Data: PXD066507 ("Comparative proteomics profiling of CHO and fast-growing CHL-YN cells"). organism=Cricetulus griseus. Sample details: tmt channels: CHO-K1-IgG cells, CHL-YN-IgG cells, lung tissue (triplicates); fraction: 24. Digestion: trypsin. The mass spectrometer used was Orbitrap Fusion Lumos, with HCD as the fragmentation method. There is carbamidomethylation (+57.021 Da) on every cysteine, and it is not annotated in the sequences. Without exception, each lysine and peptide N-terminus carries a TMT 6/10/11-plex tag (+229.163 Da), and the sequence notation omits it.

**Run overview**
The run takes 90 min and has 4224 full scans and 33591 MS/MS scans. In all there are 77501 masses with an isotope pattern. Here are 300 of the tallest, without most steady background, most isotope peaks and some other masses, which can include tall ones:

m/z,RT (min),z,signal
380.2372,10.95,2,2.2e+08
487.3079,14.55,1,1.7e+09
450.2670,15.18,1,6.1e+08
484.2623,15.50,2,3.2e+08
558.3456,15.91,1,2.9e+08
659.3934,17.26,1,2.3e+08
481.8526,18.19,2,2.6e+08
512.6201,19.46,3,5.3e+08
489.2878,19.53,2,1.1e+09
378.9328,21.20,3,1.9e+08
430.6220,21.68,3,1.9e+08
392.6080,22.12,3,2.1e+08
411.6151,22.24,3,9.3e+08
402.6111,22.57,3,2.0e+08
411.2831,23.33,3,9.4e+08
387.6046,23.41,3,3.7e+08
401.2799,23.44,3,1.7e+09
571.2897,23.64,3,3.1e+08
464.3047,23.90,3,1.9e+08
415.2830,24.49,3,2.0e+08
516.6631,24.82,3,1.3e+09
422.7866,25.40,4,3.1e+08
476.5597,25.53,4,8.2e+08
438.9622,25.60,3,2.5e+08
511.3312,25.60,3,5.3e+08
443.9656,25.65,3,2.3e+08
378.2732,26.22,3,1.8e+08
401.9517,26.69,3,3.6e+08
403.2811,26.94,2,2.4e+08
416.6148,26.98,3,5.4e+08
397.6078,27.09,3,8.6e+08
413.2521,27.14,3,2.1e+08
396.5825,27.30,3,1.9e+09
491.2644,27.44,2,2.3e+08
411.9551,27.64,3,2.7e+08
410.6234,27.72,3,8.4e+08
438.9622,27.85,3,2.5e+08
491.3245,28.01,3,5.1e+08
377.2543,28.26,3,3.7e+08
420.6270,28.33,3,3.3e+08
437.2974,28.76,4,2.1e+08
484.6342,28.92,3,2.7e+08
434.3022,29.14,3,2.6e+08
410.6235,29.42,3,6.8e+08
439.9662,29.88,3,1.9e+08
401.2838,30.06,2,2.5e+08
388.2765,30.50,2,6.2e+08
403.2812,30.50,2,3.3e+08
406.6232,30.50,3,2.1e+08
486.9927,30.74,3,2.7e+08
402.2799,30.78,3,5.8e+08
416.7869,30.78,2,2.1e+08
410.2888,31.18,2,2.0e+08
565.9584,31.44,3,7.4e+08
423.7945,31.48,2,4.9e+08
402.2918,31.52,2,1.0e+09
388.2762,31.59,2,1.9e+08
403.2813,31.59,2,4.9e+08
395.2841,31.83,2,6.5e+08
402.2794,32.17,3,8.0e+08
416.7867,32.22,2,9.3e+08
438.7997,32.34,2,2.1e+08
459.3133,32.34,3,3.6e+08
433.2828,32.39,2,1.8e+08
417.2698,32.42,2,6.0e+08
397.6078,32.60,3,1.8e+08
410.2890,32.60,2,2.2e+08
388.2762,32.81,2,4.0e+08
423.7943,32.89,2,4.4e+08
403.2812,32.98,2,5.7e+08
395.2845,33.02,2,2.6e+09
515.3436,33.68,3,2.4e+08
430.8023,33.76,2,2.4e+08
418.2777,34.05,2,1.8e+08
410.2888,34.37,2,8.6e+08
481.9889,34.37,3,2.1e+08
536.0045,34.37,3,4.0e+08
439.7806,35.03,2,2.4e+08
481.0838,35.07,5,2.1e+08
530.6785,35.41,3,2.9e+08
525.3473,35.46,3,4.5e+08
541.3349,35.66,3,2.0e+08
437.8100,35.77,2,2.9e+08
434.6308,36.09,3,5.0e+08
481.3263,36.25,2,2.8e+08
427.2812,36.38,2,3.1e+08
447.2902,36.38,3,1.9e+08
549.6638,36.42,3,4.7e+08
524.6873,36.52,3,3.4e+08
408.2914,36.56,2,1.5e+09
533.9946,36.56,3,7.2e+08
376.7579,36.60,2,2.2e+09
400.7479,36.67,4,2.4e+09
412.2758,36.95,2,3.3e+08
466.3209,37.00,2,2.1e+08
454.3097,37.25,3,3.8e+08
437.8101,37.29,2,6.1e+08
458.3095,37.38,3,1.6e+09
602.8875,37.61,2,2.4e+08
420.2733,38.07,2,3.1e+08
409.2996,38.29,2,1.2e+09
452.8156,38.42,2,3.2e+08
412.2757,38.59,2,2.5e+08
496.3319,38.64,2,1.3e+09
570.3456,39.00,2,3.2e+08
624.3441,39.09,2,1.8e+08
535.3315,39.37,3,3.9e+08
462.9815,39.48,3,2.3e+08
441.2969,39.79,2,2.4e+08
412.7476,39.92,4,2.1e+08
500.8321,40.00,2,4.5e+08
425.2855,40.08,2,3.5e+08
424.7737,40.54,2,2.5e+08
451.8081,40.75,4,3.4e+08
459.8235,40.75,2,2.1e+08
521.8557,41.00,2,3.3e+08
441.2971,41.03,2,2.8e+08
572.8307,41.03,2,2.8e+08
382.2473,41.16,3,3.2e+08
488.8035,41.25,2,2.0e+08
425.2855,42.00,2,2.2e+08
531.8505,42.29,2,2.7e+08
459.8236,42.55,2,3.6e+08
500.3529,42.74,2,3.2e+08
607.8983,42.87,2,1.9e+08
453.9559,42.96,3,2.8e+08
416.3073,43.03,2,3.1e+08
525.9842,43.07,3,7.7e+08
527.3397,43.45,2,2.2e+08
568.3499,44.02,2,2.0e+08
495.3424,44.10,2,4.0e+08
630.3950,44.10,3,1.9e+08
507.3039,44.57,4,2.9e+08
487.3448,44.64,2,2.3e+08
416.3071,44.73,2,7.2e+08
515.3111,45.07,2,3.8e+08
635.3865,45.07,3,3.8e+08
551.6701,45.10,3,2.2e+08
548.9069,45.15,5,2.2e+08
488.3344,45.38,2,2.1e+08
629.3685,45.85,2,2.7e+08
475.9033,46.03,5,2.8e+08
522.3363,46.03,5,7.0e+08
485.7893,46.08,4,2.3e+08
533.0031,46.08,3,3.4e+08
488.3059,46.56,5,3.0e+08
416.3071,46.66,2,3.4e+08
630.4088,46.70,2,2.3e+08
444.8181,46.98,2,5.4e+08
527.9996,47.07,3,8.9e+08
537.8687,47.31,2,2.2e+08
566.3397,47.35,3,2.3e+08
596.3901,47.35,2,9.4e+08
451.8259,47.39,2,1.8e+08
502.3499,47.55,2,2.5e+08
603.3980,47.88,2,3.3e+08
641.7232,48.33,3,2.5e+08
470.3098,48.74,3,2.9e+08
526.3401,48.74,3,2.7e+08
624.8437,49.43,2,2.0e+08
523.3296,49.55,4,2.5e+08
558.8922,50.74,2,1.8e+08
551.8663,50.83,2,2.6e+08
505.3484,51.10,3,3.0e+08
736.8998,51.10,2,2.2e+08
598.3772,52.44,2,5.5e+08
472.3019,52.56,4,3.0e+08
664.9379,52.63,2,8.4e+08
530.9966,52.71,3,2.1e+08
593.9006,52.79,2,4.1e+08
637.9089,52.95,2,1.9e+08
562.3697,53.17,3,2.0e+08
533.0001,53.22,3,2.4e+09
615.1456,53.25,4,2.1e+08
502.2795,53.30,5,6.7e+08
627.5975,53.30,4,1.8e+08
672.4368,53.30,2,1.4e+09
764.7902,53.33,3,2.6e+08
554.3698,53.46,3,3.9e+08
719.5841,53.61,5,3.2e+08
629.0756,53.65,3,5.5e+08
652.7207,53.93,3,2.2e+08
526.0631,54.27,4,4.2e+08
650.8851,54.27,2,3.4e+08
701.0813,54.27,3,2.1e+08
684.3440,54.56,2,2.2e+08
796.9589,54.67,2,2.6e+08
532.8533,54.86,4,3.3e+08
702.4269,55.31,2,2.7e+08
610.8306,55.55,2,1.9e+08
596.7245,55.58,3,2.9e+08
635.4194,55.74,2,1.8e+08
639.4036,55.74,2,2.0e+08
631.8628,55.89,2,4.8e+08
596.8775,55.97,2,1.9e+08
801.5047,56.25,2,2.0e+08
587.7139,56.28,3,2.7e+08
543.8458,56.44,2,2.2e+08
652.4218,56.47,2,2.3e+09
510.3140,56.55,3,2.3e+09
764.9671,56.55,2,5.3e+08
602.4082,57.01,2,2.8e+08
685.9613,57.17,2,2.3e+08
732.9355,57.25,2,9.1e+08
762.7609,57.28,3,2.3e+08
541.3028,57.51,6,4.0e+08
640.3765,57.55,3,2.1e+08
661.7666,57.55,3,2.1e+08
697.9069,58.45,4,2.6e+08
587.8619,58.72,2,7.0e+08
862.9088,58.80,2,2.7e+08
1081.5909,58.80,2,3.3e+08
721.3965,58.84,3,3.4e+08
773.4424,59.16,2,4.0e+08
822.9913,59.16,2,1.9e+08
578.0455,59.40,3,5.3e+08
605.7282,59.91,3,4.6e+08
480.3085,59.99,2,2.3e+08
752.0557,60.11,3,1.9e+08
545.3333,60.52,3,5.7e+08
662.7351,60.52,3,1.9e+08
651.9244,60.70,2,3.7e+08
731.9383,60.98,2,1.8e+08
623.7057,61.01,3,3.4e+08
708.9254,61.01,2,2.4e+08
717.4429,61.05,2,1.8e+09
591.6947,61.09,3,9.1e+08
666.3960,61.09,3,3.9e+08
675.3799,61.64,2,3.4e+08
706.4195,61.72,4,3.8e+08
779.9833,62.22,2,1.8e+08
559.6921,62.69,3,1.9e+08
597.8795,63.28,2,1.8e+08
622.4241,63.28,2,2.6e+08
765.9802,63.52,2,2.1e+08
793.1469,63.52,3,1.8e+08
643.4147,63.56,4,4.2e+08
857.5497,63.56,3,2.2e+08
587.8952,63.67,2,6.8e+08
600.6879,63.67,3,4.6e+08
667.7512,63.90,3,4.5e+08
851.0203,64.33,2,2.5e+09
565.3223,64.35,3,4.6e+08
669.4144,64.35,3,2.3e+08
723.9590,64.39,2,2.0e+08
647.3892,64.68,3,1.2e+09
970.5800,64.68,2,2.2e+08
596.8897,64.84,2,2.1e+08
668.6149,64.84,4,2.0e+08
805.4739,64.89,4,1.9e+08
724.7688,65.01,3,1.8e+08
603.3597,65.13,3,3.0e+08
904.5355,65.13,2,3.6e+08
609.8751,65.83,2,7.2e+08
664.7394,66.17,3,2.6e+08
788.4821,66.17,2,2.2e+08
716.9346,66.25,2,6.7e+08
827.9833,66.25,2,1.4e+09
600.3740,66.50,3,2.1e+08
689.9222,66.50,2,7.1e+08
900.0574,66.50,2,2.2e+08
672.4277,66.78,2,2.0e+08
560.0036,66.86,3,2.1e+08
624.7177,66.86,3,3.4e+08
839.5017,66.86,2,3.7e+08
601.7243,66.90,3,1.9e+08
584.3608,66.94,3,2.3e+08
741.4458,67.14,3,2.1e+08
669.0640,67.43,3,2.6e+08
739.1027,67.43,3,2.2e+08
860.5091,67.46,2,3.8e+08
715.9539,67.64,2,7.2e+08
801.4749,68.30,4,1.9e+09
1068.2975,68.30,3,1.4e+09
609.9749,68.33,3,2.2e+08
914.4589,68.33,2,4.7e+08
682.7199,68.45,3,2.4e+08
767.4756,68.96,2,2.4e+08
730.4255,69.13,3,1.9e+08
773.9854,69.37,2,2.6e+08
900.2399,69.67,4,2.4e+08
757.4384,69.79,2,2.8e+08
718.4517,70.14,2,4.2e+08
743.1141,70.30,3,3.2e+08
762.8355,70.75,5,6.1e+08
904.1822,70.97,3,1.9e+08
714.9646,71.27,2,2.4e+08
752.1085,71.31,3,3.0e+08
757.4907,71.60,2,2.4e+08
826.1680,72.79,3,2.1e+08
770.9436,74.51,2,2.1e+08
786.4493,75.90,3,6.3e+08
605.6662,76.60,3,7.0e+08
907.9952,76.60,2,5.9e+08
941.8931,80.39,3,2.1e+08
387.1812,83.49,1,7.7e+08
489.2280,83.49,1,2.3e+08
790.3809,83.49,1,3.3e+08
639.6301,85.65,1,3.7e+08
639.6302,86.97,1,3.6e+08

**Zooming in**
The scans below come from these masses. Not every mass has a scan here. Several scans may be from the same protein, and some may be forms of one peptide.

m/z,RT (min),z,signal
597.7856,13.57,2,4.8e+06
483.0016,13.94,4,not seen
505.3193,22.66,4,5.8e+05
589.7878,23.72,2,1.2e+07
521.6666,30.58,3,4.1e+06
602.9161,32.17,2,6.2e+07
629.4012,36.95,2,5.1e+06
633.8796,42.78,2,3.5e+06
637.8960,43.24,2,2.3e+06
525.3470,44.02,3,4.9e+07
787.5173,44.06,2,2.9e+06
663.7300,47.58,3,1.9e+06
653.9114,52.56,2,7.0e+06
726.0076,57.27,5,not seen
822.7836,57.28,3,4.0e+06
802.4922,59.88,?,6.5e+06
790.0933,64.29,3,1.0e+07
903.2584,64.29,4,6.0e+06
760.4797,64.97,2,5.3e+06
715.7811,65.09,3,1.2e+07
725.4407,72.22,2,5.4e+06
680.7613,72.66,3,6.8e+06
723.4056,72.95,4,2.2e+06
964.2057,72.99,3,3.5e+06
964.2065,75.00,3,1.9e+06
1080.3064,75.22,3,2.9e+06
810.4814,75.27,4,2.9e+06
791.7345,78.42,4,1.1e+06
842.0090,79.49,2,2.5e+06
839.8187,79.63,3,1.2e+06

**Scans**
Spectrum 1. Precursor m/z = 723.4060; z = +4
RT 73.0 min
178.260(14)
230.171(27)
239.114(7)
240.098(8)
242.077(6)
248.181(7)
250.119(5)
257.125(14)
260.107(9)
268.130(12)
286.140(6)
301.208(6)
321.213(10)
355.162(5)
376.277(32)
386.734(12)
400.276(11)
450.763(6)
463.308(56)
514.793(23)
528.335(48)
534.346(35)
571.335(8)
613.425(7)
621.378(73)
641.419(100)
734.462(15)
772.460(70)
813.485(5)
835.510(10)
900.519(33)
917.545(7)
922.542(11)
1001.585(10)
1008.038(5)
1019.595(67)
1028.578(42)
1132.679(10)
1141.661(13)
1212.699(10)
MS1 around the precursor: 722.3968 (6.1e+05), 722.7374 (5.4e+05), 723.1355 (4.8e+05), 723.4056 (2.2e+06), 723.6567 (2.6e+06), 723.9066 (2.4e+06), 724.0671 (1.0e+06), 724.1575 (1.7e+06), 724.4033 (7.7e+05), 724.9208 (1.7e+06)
Proposed peptide: AVQLMQQIASSN[Deamidated]GSILPSTLSASK
Reliability: 0.90
Peak assignments: y1 at 376.28, y2 at 463.31, y3 at 534.35, y4 at 621.38, y5 at 734.46, y6 at 835.51, y7 at 922.54, y8 at 1019.60, y9 at 1132.68, b1 at 301.21, b2 at 400.28, b3 at 528.34, b4 at 641.42, b5 at 772.46, b6 at 900.52, b7 at 1028.58, b8 at 1141.66, b9 at 1212.70, y8-H2O at 1001.59, a4 at 613.43, internal QQ at 257.13, internal MQ at 260.11, internal PST-H2O at 268.13, internal PST at 286.14, cleaved tag at 230.17

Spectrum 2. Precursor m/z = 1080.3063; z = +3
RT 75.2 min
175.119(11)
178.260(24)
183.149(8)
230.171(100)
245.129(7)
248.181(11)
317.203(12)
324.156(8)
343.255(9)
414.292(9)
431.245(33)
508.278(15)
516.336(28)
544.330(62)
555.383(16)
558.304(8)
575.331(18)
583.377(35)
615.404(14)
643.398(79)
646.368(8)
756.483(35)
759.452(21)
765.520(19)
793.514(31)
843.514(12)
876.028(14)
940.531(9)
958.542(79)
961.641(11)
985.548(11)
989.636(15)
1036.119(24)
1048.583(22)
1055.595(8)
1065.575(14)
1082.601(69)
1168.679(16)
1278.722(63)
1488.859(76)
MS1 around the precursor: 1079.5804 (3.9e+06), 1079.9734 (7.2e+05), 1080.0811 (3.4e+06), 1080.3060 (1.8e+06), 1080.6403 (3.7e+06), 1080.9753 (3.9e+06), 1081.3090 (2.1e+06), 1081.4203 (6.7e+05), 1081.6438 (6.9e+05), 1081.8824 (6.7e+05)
Proposed peptide: SNLVISDPIPGAKPLPVPPELAPFVGR
Reliability: 0.99
Peak assignments: y1 at 175.12, y5 at 575.33, y6 at 646.37, y7 at 759.45, y9 at 985.55, y10 at 1082.60, y12 at 1278.72, y14 at 1488.86, y18++ at 1036.12, b1 at 317.20, b2 at 431.25, b3 at 544.33, b4 at 643.40, b5 at 756.48, b6 at 843.51, b7 at 958.54, b8 at 1055.60, b9 at 1168.68, b13++ at 876.03, y5-NH3 at 558.30, y10-NH3 at 1065.58, b7-H2O at 940.53, a3 at 516.34, a4 at 615.40, internal PF at 245.13, internal PPE at 324.16, internal PPELA at 508.28, internal PGAK at 583.38, internal PIPGAK at 793.51, cleaved tag at 230.17

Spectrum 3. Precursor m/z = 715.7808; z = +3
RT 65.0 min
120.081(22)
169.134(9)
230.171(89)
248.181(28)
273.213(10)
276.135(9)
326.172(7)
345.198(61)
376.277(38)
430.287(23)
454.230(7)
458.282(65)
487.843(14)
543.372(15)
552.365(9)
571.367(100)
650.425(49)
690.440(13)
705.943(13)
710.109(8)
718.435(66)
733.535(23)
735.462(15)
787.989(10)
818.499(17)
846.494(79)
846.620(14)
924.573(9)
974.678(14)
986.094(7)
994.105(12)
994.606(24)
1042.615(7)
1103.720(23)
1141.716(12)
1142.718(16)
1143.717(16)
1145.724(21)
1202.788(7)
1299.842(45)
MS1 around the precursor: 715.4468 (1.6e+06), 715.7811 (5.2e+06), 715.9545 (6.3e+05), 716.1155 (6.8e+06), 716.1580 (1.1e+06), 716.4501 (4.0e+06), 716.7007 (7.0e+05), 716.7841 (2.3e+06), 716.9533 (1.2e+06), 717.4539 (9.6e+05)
Proposed peptide: DLLFQPVEQLKK
Reliability: 0.99
Peak assignments: y1 at 376.28, y2 at 733.54, y3 at 846.62, y4 at 974.68, y4++ at 487.84, y5 at 1103.72, y5++ at 552.37, y6 at 1202.79, y7 at 1299.84, y7++ at 650.43, y9++ at 787.99, b1 at 345.20, b2 at 458.28, b3 at 571.37, b4 at 718.44, b5 at 846.49, b7 at 1042.62, y8-NH3++ at 705.94, a2 at 430.29, a3 at 543.37, a4 at 690.44, a5 at 818.50, precursor-NH3+++ at 710.11, internal FQ at 276.14, internal PVE at 326.17, internal QPVE at 454.23, internal PVEQLK at 924.57, immonium F at 120.08, cleaved tag at 230.17

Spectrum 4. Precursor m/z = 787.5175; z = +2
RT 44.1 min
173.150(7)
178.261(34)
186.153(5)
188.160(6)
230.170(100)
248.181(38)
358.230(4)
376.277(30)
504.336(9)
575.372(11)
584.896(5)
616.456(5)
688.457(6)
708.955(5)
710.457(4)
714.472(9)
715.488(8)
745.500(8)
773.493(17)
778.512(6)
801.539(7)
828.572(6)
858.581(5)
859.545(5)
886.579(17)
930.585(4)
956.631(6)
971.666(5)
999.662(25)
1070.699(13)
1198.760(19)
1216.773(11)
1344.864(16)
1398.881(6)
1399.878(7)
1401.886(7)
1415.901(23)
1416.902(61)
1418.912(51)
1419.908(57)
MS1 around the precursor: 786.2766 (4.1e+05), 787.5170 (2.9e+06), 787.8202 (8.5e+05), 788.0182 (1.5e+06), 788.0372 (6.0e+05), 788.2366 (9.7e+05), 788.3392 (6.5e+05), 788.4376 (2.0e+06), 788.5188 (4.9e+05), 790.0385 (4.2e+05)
Proposed peptide: GKELLAQK
Reliability: 0.99
Peak assignments: y1 at 376.28, y2 at 504.34, y3 at 575.37, y4 at 688.46, y5 at 801.54, y6 at 930.59, b3 at 773.49, b4 at 886.58, b5 at 999.66, b6 at 1070.70, b7 at 1198.76, a2 at 616.46, a3 at 745.50, a4 at 858.58, a5 at 971.67, precursor-H2O++ at 778.51, cleaved tag at 230.17

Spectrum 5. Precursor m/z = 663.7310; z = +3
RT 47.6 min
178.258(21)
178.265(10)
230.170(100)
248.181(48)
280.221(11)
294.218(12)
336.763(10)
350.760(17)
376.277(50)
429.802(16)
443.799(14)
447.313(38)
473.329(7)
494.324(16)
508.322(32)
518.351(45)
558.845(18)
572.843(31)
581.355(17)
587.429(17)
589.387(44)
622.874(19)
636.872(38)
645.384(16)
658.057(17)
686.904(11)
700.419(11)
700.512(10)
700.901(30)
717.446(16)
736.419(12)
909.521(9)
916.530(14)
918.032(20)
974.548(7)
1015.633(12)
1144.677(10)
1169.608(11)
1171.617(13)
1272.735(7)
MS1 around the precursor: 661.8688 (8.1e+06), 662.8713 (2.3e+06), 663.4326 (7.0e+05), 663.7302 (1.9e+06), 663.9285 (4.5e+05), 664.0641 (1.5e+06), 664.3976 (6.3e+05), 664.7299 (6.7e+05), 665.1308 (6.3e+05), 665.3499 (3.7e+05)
Proposed peptide: KLWEEQQAAAK
Reliability: 0.99
Peak assignments: y1 at 376.28, y2 at 447.31, y3 at 518.35, y4 at 589.39, y5 at 717.45, y7 at 974.55, b1 at 587.43, b1++ at 294.22, b2 at 700.51, b2++ at 350.76, b3++ at 443.80, b4 at 1015.63, b4++ at 508.32, b5 at 1144.68, b5++ at 572.84, b6 at 1272.74, b6++ at 636.87, b7++ at 700.90, b8++ at 736.42, y5-NH3 at 700.42, precursor-NH3+++ at 658.06, cleaved tag at 230.17

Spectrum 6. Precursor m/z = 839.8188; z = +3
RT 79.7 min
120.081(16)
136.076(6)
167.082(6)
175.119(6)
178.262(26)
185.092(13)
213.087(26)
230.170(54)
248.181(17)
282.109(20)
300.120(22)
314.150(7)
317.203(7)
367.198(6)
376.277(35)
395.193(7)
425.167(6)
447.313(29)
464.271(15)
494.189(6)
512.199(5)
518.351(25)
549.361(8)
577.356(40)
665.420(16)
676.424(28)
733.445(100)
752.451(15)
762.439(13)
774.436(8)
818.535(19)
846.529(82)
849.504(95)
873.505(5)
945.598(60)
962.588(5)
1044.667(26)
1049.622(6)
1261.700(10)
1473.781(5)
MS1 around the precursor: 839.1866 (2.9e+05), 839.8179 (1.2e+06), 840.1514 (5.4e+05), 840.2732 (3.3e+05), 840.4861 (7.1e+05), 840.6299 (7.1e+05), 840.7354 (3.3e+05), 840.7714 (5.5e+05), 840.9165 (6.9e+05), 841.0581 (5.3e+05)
Proposed peptide: SFLVGIVVPDPDSLPSFAAK
Reliability: 0.99
Peak assignments: y1 at 376.28, y2 at 447.31, y3 at 518.35, y4 at 665.42, y5 at 752.45, y6 at 849.50, y7 at 962.59, y8 at 1049.62, y10 at 1261.70, y12 at 1473.78, b1 at 317.20, b2 at 464.27, b3 at 577.36, b4 at 676.42, b5 at 733.45, b6 at 846.53, b7 at 945.60, b8 at 1044.67, a3 at 549.36, a6 at 818.54, internal PS-H2O at 167.08, internal PS at 185.09, internal PD at 213.09, internal PDS-H2O at 282.11, internal PDS at 300.12, internal PDPD at 425.17, internal PDPDS at 512.20, immonium F at 120.08, cleaved tag at 230.17

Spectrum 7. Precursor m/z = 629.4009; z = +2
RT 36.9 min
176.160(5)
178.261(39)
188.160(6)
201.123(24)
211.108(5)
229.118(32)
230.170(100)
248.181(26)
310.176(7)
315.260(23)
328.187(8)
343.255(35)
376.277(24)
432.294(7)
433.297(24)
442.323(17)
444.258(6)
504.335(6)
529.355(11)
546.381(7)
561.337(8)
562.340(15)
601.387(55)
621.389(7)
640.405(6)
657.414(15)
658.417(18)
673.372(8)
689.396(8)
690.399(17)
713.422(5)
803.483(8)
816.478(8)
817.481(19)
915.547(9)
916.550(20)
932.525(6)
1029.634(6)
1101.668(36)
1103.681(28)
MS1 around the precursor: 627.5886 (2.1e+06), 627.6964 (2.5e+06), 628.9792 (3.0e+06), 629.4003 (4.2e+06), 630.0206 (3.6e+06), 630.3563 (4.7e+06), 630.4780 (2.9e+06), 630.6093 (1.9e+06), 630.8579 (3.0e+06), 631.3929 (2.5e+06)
Proposed peptide: IVSQPQK
Reliability: 0.99
Peak assignments: y1 at 376.28, y2 at 504.34, y3 at 601.39, y5 at 816.48, y6 at 915.55, b1 at 343.26, b2 at 442.32, b3 at 529.36, b4 at 657.41, a1 at 315.26, cleaved tag at 230.17

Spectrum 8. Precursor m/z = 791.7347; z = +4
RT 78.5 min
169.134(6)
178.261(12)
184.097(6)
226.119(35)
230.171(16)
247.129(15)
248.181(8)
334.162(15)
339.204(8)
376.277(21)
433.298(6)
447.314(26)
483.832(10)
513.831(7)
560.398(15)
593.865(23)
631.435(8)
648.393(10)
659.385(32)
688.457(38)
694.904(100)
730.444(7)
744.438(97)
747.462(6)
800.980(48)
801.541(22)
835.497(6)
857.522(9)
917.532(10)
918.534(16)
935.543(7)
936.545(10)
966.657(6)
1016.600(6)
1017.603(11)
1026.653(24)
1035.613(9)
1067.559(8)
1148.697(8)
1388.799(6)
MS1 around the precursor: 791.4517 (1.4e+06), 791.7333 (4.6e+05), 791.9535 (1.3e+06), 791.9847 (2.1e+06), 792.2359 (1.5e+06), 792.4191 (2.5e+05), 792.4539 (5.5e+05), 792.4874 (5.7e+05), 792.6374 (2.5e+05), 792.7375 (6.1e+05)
Proposed peptide: VKGQVSEMAVLLIDPVPQIGALAK
Reliability: 0.99
Peak assignments: y1 at 376.28, y2 at 447.31, y3 at 560.40, y4 at 631.44, y5 at 688.46, y6 at 801.54, y8 at 1026.65, y8++ at 513.83, b7++ at 593.87, b8++ at 659.39, b9 at 1388.80, b9++ at 694.90, b10++ at 744.44, b11++ at 800.98, b12++ at 857.52, internal PQ at 226.12, internal PQI at 339.20, cleaved tag at 230.17

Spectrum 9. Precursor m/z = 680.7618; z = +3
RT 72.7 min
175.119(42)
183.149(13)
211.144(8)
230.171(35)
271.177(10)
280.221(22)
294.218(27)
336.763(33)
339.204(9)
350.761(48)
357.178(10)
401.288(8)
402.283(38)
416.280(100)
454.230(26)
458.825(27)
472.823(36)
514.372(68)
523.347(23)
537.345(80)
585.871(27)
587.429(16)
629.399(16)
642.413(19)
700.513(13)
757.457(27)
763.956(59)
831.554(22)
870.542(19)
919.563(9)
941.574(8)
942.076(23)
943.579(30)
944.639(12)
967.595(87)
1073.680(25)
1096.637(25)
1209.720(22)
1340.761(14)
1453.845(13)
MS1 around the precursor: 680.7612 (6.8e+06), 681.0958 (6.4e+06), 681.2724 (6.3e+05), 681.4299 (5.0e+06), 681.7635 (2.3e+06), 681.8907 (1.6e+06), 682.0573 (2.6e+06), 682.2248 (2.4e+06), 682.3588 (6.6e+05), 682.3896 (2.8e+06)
Proposed peptide: KLMIEPLQDILIR
Reliability: 0.99
Peak assignments: y1 at 175.12, y3 at 401.29, y4 at 514.37, y5 at 629.40, y6 at 757.46, y7 at 870.54, y8 at 967.60, y9 at 1096.64, y10 at 1209.72, y11 at 1340.76, y12 at 1453.85, b1 at 587.43, b1++ at 294.22, b2 at 700.51, b2++ at 350.76, b3 at 831.55, b3++ at 416.28, b4 at 944.64, b4++ at 472.82, b5 at 1073.68, b5++ at 537.35, b6++ at 585.87, b7++ at 642.41, b9++ at 763.96, y2-NH3 at 271.18, internal PL-CO at 183.15, internal PL at 211.14, internal PLQ at 339.20, internal LQD at 357.18, internal PLQD at 454.23, cleaved tag at 230.17

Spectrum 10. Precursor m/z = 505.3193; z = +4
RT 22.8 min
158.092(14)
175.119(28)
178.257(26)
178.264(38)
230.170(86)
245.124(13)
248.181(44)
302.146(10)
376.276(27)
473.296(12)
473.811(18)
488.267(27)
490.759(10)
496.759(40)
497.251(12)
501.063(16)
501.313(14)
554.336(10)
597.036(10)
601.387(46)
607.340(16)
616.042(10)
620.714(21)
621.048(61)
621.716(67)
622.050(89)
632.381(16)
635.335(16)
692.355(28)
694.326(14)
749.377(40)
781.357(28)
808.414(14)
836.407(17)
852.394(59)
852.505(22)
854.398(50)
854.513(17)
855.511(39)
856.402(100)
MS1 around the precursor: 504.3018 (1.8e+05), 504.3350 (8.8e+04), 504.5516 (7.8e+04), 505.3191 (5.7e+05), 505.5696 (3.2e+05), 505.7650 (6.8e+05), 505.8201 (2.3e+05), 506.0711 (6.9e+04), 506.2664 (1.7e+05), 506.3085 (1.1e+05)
Proposed peptide: KSQGSKNPQK
Reliability: 0.60
Peak assignments: y1 at 376.28, y3 at 601.39, b7+++ at 473.30, precursor-NH3++++ at 501.06, cleaved tag at 230.17, precursor-NH3++++ 13C at 501.31

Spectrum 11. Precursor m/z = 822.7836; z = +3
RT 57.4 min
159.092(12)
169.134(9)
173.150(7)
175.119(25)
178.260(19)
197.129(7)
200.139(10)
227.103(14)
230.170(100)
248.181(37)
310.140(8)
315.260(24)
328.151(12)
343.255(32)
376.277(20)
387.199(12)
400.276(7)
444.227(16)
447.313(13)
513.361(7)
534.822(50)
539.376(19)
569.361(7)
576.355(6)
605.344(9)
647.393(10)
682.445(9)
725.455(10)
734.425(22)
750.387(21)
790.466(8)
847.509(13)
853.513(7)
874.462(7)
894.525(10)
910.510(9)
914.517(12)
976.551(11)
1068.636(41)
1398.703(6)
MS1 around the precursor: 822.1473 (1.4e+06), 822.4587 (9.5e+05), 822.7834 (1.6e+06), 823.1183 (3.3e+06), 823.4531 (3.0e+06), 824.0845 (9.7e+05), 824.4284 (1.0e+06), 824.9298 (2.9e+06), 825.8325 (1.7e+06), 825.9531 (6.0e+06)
Proposed peptide: LPVWQQACADPNKIPDR
Reliability: 0.90
Peak assignments: y1 at 175.12, y3 at 387.20, y7 at 1068.64, y7++ at 534.82, b1 at 343.26, b3 at 539.38, b4 at 725.46, b5 at 853.51, b10 at 1398.70, a1 at 315.26, internal PNK at 569.36, internal PNKI at 682.45, internal PNKIPD at 894.53, immonium W at 159.09, cleaved tag at 230.17

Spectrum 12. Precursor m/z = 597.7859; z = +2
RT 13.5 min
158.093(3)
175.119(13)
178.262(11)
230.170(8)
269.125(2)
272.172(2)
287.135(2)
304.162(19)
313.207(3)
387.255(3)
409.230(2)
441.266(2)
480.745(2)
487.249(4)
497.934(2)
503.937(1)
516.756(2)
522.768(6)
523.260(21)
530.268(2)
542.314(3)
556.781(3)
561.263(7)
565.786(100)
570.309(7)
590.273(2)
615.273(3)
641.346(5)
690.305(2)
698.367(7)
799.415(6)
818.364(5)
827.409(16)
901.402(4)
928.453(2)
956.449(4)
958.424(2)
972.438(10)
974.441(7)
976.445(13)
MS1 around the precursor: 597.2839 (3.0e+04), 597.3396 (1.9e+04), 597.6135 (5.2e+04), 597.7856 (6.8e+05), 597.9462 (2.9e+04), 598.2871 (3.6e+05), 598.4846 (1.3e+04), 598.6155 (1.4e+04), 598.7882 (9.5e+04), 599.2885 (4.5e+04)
Proposed peptide: M[Oxidation]QEAGEER
Reliability: 0.99
Peak assignments: y1 at 175.12, y2 at 304.16, y5 at 561.26, y6 at 690.31, y7 at 818.36, y1-NH3 at 158.09, y2-NH3 at 287.14, b2-CH4SO at 441.27, b2-H2O at 487.25, b3-CH4SO at 570.31, b4-CH4SO at 641.35, b5-CH4SO at 698.37, b6-CH4SO at 827.41, b7-CH4SO at 956.45, precursor-CH4SO++ at 565.79, cleaved tag at 230.17

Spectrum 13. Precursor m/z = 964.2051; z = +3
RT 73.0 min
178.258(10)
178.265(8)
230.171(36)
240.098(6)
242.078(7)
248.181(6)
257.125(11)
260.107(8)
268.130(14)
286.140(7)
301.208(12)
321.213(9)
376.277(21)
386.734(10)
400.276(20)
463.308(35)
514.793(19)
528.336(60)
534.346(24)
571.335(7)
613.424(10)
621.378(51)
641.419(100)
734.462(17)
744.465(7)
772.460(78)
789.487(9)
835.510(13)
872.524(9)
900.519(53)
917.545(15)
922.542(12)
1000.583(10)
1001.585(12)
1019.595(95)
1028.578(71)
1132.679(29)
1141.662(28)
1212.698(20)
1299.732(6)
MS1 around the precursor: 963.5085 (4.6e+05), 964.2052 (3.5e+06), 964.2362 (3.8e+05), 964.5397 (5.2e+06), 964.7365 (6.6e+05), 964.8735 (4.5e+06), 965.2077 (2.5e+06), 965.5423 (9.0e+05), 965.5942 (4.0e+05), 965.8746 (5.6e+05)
Same neutral mass as scan 1, in a different charge state and at about the same time. Shared peaks include that scan's y2, y3, y4, y5, y6, y7, y8 and y9.
Proposed peptide: AVQLMQQIASSN[Deamidated]GSILPSTLSASK
Reliability: 0.90
Peak assignments: y1 at 376.28, y2 at 463.31, y3 at 534.35, y4 at 621.38, y5 at 734.46, y6 at 835.51, y7 at 922.54, y8 at 1019.60, y9 at 1132.68, b1 at 301.21, b2 at 400.28, b3 at 528.34, b4 at 641.42, b5 at 772.46, b6 at 900.52, b7 at 1028.58, b8 at 1141.66, b9 at 1212.70, b10 at 1299.73, y8-H2O at 1001.59, a4 at 613.42, a5 at 744.47, a6 at 872.52, a7 at 1000.58, internal QQ at 257.13, internal MQ at 260.11, internal PST-H2O at 268.13, internal PST at 286.14, cleaved tag at 230.17

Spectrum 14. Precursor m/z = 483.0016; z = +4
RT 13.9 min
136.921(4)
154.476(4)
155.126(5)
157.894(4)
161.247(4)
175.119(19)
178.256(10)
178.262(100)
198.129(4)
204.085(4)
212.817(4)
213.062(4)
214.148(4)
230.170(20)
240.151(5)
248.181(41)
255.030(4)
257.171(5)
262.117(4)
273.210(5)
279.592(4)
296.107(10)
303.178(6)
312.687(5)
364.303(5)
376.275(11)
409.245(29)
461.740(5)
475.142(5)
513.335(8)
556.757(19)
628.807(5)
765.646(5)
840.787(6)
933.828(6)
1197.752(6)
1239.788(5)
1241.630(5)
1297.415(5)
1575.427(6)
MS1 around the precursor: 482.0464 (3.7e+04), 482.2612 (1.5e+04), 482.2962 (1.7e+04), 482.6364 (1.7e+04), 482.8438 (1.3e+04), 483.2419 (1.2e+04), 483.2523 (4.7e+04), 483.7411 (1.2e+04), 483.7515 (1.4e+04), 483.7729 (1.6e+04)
Proposed peptide: unknown

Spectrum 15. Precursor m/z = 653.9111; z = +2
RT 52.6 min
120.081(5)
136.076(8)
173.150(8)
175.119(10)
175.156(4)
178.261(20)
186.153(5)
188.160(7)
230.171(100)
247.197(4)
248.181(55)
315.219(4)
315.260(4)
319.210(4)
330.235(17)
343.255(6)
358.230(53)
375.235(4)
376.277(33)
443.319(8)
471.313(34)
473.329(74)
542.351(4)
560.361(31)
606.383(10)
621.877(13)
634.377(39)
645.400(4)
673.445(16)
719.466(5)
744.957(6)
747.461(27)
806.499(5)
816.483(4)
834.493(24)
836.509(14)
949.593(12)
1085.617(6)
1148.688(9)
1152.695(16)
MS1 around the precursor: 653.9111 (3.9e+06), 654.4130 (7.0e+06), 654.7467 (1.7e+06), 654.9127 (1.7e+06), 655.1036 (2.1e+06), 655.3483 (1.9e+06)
Proposed peptide: QLYLSPK
Reliability: 0.99
Peak assignments: y1 at 376.28, y2 at 473.33, y3 at 560.36, y4 at 673.45, y5 at 836.51, y6 at 949.59, b1 at 358.23, b2 at 471.31, b3 at 634.38, b4 at 747.46, b5 at 834.49, y3-H2O at 542.35, b5-H2O at 816.48, a1 at 330.24, a2 at 443.32, a3 at 606.38, a4 at 719.47, a5 at 806.50, precursor-NH3++ at 645.40, immonium Y at 136.08, cleaved tag at 230.17

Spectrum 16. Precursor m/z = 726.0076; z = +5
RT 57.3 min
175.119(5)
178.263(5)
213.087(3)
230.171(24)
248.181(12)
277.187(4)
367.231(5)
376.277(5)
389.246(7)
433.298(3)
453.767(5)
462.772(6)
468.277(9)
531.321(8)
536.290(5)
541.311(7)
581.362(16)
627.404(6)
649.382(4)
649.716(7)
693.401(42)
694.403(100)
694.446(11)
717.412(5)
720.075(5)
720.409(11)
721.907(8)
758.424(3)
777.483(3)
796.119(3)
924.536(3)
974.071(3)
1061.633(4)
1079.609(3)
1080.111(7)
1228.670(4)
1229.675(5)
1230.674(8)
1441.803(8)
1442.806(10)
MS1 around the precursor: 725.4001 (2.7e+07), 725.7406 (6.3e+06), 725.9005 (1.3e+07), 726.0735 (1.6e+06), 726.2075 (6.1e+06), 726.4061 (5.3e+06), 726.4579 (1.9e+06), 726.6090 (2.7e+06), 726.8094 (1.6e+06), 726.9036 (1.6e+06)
Proposed peptide: HTLITEM[Oxidation]VALNPDFKPPADYKPPATR
Reliability: 0.99
Peak assignments: y1 at 175.12, y5 at 541.31, y7 at 1061.63, y7++ at 531.32, y11 at 1441.80, y13+++ at 649.38, y15++ at 1079.61, y15+++ at 720.08, b1 at 367.23, b2 at 468.28, b3 at 581.36, b4 at 694.45, b6 at 924.54, b6++ at 462.77, b7++ at 536.29, y9-NH3 at 1230.67, b5-H2O at 777.48, b5-H2O++ at 389.25, b6-H2O++ at 453.77, internal PDFK at 717.41, cleaved tag at 230.17, y13+++ 13C at 649.72, y15+++ 13C at 720.41, y15++ 13C at 1080.11, y11 13C at 1442.81

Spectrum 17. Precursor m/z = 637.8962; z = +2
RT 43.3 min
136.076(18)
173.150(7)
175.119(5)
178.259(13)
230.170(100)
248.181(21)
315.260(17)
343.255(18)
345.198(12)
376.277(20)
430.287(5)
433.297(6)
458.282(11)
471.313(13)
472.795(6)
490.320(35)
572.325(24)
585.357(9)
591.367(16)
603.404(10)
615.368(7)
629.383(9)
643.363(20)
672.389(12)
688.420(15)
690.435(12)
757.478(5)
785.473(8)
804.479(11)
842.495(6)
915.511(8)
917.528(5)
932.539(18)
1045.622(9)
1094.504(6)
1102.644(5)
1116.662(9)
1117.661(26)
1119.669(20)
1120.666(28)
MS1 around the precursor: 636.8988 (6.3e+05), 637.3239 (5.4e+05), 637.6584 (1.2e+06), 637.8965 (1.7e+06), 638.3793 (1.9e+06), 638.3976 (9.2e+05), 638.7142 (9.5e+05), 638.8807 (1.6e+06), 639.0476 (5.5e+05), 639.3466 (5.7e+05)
Proposed peptide: IQNSLGGK
Reliability: 0.99
Peak assignments: y1 at 376.28, y2 at 433.30, y3 at 490.32, y4 at 603.40, y5 at 690.44, y6 at 804.48, y7 at 932.54, b1 at 343.26, b2 at 471.31, b3 at 585.36, b4 at 672.39, b5 at 785.47, b6 at 842.50, y7-NH3 at 915.51, a1 at 315.26, a5 at 757.48, precursor-NH3++ at 629.38, cleaved tag at 230.17

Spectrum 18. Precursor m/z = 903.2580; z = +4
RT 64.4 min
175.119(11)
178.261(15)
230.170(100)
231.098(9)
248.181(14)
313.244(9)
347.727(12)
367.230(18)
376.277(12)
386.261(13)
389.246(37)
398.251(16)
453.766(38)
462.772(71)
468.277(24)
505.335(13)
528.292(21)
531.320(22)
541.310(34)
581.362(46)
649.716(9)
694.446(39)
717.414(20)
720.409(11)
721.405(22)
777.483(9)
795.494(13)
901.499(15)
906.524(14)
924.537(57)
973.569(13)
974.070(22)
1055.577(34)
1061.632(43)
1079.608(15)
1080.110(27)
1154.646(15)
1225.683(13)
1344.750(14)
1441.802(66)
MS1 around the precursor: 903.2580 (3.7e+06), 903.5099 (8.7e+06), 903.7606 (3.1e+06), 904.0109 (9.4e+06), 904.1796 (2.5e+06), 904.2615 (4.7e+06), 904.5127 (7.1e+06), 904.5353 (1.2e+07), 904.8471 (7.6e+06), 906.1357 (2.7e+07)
Against scan 16, this peptide measures about 16.00 Da lighter. The peaks in common include scan 16's b6, b6++, y1, y5, y7, y7++, y11 and y15++. Moved by the same mass, divided by the ion's charge: that scan's b7++ to 528.29.
Proposed peptide: HTLITEMVALNPDFKPPADYKPPATR
Reliability: 0.99
Peak assignments: y1 at 175.12, y5 at 541.31, y7 at 1061.63, y7++ at 531.32, y10 at 1344.75, y11 at 1441.80, y11++ at 721.41, y13++ at 973.57, y15++ at 1079.61, b1 at 367.23, b2 at 468.28, b3 at 581.36, b4 at 694.45, b4++ at 347.73, b5 at 795.49, b5++ at 398.25, b6 at 924.54, b6++ at 462.77, b7 at 1055.58, b7++ at 528.29, b8 at 1154.65, b9 at 1225.68, b5-H2O at 777.48, b5-H2O++ at 389.25, b6-H2O at 906.52, b6-H2O++ at 453.77, internal TE at 231.10, internal FK at 505.34, internal PDFK at 717.41, internal PPADYK at 901.50, cleaved tag at 230.17, y13++ 13C at 974.07, y15++ 13C at 1080.11

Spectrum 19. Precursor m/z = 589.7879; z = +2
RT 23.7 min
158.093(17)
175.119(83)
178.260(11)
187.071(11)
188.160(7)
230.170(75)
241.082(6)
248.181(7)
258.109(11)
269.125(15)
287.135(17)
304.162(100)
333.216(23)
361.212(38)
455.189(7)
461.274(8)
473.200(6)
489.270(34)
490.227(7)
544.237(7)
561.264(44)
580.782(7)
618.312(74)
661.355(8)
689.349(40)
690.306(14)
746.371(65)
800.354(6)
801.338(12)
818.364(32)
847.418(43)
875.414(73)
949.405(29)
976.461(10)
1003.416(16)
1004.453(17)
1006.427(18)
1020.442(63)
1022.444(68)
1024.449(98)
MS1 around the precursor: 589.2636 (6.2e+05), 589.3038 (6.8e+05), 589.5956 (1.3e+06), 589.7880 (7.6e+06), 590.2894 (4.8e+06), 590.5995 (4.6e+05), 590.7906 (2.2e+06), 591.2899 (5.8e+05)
Against scan 12, the neutral mass is about 16.00 Da lighter. Shared peaks include scan 12's y1, y2, y5, y6 and y7.
Proposed peptide: MQEAGEER
Reliability: 0.99
Peak assignments: y1 at 175.12, y2 at 304.16, y4 at 490.23, y5 at 561.26, y6 at 690.31, y7 at 818.36, b1 at 361.21, b2 at 489.27, b3 at 618.31, b4 at 689.35, b5 at 746.37, b6 at 875.41, b7 at 1004.45, y1-NH3 at 158.09, y2-NH3 at 287.14, y4-NH3 at 473.20, y5-NH3 at 544.24, y7-H2O at 800.35, y7-NH3 at 801.34, a1 at 333.22, a2 at 461.27, a4 at 661.36, a6 at 847.42, a7 at 976.46, precursor-H2O++ at 580.78, internal GE at 187.07, internal QE at 258.11, cleaved tag at 230.17

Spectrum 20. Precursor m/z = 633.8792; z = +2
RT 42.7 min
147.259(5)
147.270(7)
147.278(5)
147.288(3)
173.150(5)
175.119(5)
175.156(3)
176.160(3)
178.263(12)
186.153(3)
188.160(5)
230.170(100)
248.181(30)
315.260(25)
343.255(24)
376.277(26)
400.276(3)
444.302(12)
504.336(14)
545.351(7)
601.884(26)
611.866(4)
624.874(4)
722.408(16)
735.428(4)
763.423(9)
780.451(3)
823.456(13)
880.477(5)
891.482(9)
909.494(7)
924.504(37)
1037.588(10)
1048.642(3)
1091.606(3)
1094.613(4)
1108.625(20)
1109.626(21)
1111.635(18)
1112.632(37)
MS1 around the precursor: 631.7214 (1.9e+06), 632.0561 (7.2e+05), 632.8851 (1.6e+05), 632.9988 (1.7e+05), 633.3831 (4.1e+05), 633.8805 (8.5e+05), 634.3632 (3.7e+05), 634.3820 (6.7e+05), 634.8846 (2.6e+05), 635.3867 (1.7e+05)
Proposed peptide: ITTSMQK
Reliability: 0.98
Peak assignments: y1 at 376.28, y2 at 504.34, y4 at 722.41, y5 at 823.46, y6 at 924.50, b1 at 343.26, b2 at 444.30, b3 at 545.35, b5 at 763.42, b6 at 891.48, a1 at 315.26, a5 at 735.43, precursor-H2O++ at 624.87, cleaved tag at 230.17

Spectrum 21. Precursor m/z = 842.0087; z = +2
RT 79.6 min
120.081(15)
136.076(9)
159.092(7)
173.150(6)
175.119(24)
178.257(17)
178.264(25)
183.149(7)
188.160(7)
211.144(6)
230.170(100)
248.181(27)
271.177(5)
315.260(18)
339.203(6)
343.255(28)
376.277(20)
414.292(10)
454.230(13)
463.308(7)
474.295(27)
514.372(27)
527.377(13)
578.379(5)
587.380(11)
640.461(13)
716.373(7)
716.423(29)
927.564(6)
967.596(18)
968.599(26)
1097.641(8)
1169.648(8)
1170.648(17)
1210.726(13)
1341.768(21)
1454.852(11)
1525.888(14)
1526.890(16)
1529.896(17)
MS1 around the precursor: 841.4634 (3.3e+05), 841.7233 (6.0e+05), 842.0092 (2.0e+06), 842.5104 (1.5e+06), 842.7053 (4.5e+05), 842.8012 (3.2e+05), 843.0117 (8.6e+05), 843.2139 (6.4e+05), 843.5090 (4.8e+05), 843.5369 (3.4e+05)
Against scan 9, this peptide measures about 357.26 Da lighter. Recurring here: that scan's y1, y4 and y8. Moved by the same mass: scan 9's b2 to 343.26 (b1 here), b3 to 474.30 (b2 here), b4 to 587.38 (b3 here), b5 to 716.42 (b4 here).
Proposed peptide: LMIEPLQDILIR
Reliability: 0.99
Peak assignments: y1 at 175.12, y4 at 514.37, y8 at 967.60, b1 at 343.26, b2 at 474.30, b3 at 587.38, b4 at 716.42, b8 at 1169.65, y2-NH3 at 271.18, a1 at 315.26, internal PLQ at 339.20, internal PLQD at 454.23, cleaved tag at 230.17

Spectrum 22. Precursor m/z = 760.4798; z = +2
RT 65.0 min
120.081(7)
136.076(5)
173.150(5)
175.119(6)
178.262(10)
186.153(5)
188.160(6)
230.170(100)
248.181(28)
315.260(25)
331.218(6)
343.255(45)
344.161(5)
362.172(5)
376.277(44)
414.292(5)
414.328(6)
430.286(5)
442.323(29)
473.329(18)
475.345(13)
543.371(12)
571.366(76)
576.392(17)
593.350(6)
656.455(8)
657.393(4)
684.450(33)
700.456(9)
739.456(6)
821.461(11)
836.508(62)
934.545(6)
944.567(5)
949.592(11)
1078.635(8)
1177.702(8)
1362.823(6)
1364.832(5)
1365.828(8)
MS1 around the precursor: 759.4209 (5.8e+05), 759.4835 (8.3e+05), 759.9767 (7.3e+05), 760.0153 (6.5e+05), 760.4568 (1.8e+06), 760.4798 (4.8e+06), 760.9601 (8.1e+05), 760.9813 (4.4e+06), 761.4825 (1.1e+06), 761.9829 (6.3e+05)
Proposed peptide: LVELPYTVK
Reliability: 0.99
Peak assignments: y1 at 376.28, y2 at 475.35, y3 at 576.39, y4 at 739.46, y5 at 836.51, y6 at 949.59, y7 at 1078.64, y8 at 1177.70, b1 at 343.26, b2 at 442.32, b3 at 571.37, b4 at 684.45, b6 at 944.57, a1 at 315.26, a2 at 414.33, a3 at 543.37, a4 at 656.46, internal PYT-H2O at 344.16, internal PYT at 362.17, immonium Y at 136.08, cleaved tag at 230.17

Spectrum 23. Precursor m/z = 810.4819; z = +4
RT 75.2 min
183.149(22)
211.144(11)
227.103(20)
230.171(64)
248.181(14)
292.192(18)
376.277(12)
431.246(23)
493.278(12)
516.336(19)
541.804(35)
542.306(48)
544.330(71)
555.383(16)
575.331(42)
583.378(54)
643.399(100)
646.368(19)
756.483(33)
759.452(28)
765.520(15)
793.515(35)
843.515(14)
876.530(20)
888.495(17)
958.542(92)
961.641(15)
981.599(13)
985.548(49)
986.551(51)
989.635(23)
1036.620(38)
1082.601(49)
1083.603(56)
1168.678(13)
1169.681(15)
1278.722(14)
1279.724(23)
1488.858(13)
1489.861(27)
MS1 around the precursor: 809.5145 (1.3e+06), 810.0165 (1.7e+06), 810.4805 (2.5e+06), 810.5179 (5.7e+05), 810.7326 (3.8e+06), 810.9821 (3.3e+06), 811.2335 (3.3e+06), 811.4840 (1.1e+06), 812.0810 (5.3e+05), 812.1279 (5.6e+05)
Same neutral mass as scan 2, at another charge and at about the same time. The peaks in common include scan 2's b9, y5, y6, y7, y9, y10, y12 and y14.
Proposed peptide: SNLVISDPIPGAKPLPVPPELAPFVGR
Reliability: 0.99
Peak assignments: y5 at 575.33, y6 at 646.37, y7 at 759.45, y8 at 888.50, y9 at 985.55, y9++ at 493.28, y10 at 1082.60, y10++ at 541.80, y12 at 1278.72, y14 at 1488.86, b2 at 431.25, b3 at 544.33, b4 at 643.40, b5 at 756.48, b6 at 843.52, b7 at 958.54, b9 at 1168.68, a3 at 516.34, internal PI-CO at 183.15, internal PI at 211.14, internal PE at 227.10, internal PGAK at 583.38, internal PIPGAK at 793.52, cleaved tag at 230.17, y9 13C at 986.55, y10 13C at 1083.60, b9 13C at 1169.68

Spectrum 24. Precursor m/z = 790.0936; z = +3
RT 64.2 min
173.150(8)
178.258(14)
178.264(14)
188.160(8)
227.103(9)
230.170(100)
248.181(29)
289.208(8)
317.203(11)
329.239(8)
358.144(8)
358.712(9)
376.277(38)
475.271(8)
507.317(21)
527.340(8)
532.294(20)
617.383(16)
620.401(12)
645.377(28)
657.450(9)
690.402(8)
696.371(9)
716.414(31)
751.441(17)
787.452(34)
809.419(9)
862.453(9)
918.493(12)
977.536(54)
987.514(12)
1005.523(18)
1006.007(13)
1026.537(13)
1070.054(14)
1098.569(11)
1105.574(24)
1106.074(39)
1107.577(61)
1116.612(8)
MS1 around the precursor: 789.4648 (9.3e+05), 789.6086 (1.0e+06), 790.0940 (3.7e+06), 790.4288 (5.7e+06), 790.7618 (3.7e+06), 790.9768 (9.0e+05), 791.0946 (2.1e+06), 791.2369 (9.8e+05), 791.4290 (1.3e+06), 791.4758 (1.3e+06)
Proposed peptide: SGTGIAAMSVMRPEMIMK
Reliability: 0.99
Peak assignments: y1 at 376.28, y2 at 507.32, y3 at 620.40, y4 at 751.44, y6 at 977.54, y13++ at 862.45, y17++ at 1026.54, b1 at 317.20, b3 at 475.27, b4 at 532.29, b5 at 645.38, b6 at 716.41, b7 at 787.45, b8 at 918.49, b9 at 1005.52, b12++ at 696.37, b14++ at 809.42, y7-NH3 at 1116.61, b9-H2O at 987.51, a1 at 289.21, a5 at 617.38, internal PE at 227.10, internal PEM at 358.14, cleaved tag at 230.17

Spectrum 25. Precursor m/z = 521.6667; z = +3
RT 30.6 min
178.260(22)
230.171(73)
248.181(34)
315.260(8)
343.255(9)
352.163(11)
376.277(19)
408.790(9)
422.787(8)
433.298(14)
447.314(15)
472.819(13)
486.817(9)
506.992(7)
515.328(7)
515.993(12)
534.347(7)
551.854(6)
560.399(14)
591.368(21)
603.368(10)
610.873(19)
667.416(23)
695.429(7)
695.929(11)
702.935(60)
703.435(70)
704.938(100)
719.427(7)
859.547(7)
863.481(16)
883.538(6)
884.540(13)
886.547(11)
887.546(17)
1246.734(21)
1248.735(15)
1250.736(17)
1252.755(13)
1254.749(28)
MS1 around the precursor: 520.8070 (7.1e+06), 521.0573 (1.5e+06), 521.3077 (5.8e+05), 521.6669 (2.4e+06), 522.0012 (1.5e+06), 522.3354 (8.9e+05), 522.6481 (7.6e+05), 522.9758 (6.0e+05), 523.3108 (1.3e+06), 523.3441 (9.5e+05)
Proposed peptide: LKGSQGTGK
Reliability: 0.99
Peak assignments: y1 at 376.28, y2 at 433.30, y3 at 534.35, y4 at 591.37, y5 at 719.43, y7 at 863.48, y8++ at 610.87, b1 at 343.26, b4++ at 422.79, b5++ at 486.82, b6++ at 515.33, a1 at 315.26, precursor-NH3+++ at 515.99, cleaved tag at 230.17

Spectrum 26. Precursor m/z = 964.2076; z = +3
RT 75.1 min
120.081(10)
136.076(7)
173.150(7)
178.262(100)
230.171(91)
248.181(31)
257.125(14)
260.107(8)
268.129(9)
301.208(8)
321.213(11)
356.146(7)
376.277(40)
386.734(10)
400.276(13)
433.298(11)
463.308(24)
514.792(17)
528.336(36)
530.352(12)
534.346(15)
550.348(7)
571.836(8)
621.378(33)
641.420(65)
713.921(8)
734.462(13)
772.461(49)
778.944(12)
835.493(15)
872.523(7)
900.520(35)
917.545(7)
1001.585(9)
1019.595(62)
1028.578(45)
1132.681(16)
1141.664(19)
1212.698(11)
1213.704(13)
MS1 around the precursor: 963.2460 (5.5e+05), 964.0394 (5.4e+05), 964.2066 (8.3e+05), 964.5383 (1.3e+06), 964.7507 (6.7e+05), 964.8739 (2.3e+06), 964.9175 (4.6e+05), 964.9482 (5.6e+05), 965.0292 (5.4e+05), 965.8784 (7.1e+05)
The same neutral mass as scan 1, at another charge, but 2 min later. The peaks in common include scan 1's b9, y1, y2, y3, y4, y5, y8 and y9.
Proposed peptide: AVQLMQQIASSN[Deamidated]GSILPSTLSASK
Reliability: 0.75
Also possible: AVQLMQQIASSNGSILPSTLSASK selected as M+1, 0.15
Deamidation and a 13C precursor both add about 1 Da.
Peak assignments, assuming the first: y1 at 376.28, y2 at 463.31, y3 at 534.35, y4 at 621.38, y5 at 734.46, y8 at 1019.60, y9 at 1132.68, b1 at 301.21, b2 at 400.28, b3 at 528.34, b4 at 641.42, b5 at 772.46, b6 at 900.52, b7 at 1028.58, b8 at 1141.66, b9 at 1212.70, y8-H2O at 1001.59, a6 at 872.52, internal QQ at 257.13, internal MQ at 260.11, cleaved tag at 230.17, b9 13C at 1213.70

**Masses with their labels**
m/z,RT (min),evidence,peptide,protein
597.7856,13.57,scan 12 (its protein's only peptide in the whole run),M[Oxidation]QEAGEER,Diablo IAP-binding mitochondrial protein (A0A061IA34) (rests on one peptide)
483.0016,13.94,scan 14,no label,-
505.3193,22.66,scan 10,KSQGSKNPQK (uncertain),"BAIAP2, if the peptide is right"
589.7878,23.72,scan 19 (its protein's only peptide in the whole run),MQEAGEER,Diablo IAP-binding mitochondrial protein (A0A061IA34) (rests on one peptide)
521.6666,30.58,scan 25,LKGSQGTGK,6-phosphofructokinase (A0A061I9H2)
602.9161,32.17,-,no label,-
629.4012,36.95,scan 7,IVSQPQK,Hpx
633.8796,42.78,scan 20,ITTSMQK,Cul2
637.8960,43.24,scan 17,IQNSLGGK,Acsl5
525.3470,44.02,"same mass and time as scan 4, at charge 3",GKELLAQK,BAIAP2
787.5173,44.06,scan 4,GKELLAQK,BAIAP2
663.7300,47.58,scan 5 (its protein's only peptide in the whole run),KLWEEQQAAAK,Glucosidase 2 subunit beta (G3H697) (rests on one peptide)
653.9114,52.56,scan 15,QLYLSPK,Ncapd2
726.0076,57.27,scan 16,HTLITEM[Oxidation]VALNPDFKPPADYKPPATR,Sf1
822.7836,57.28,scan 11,LPVWQQACADPNKIPDR,BAIAP2
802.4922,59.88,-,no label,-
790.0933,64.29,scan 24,SGTGIAAMSVMRPEMIMK,Atp6v0c
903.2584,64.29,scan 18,HTLITEMVALNPDFKPPADYKPPATR,Sf1
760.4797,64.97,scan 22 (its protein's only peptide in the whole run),LVELPYTVK,Osgep (rests on one peptide)
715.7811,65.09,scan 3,DLLFQPVEQLKK,6-phosphofructokinase (A0A061I9H2)
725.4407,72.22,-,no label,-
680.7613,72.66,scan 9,KLMIEPLQDILIR,Cul2
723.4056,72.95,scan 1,AVQLMQQIASSN[Deamidated]GSILPSTLSASK,BAIAP2
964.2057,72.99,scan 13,AVQLMQQIASSN[Deamidated]GSILPSTLSASK,BAIAP2
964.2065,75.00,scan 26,AVQLMQQIASSN[Deamidated]GSILPSTLSASK (uncertain),BAIAP2
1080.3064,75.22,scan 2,SNLVISDPIPGAKPLPVPPELAPFVGR,BAIAP2
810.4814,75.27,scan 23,SNLVISDPIPGAKPLPVPPELAPFVGR,BAIAP2
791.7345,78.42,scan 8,VKGQVSEMAVLLIDPVPQIGALAK,Ncapd2
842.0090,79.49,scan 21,LMIEPLQDILIR,Cul2
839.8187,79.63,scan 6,SFLVGIVVPDPDSLPSFAAK,Acsl5

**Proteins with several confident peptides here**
- Scans 1, 2, 4, 11, 13, 23 and 26: 4 peptides of BAR/IMD domain-containing adapter protein 2 (BAIAP2, Q60437). These scans cover residues 215-290 of its 521 residues. Scan 10 may belong here too.
- Scans 3 and 25: 2 peptides of 6-phosphofructokinase (H671_3g9260, A0A061I9H2). These scans cover residues 767-775 and 792-803 of its 859 residues.
- Scans 6 and 17: 2 peptides of Long-chain-fatty-acid--CoA ligase (Acsl5, A0A8C2MK35). These scans cover residues 405-412 and 580-599 of its 683 residues.
- Scans 8 and 15: 2 peptides of Condensin complex subunit 1 (Ncapd2, A0A9J7GFE8). These scans cover residues 690-696 and 1117-1140 of its 1391 residues.
- Scans 9, 20 and 21: 3 peptides of Cullin-2 (Cul2, G3HT32). These scans cover residues 149-161 and 653-659 of its 745 residues.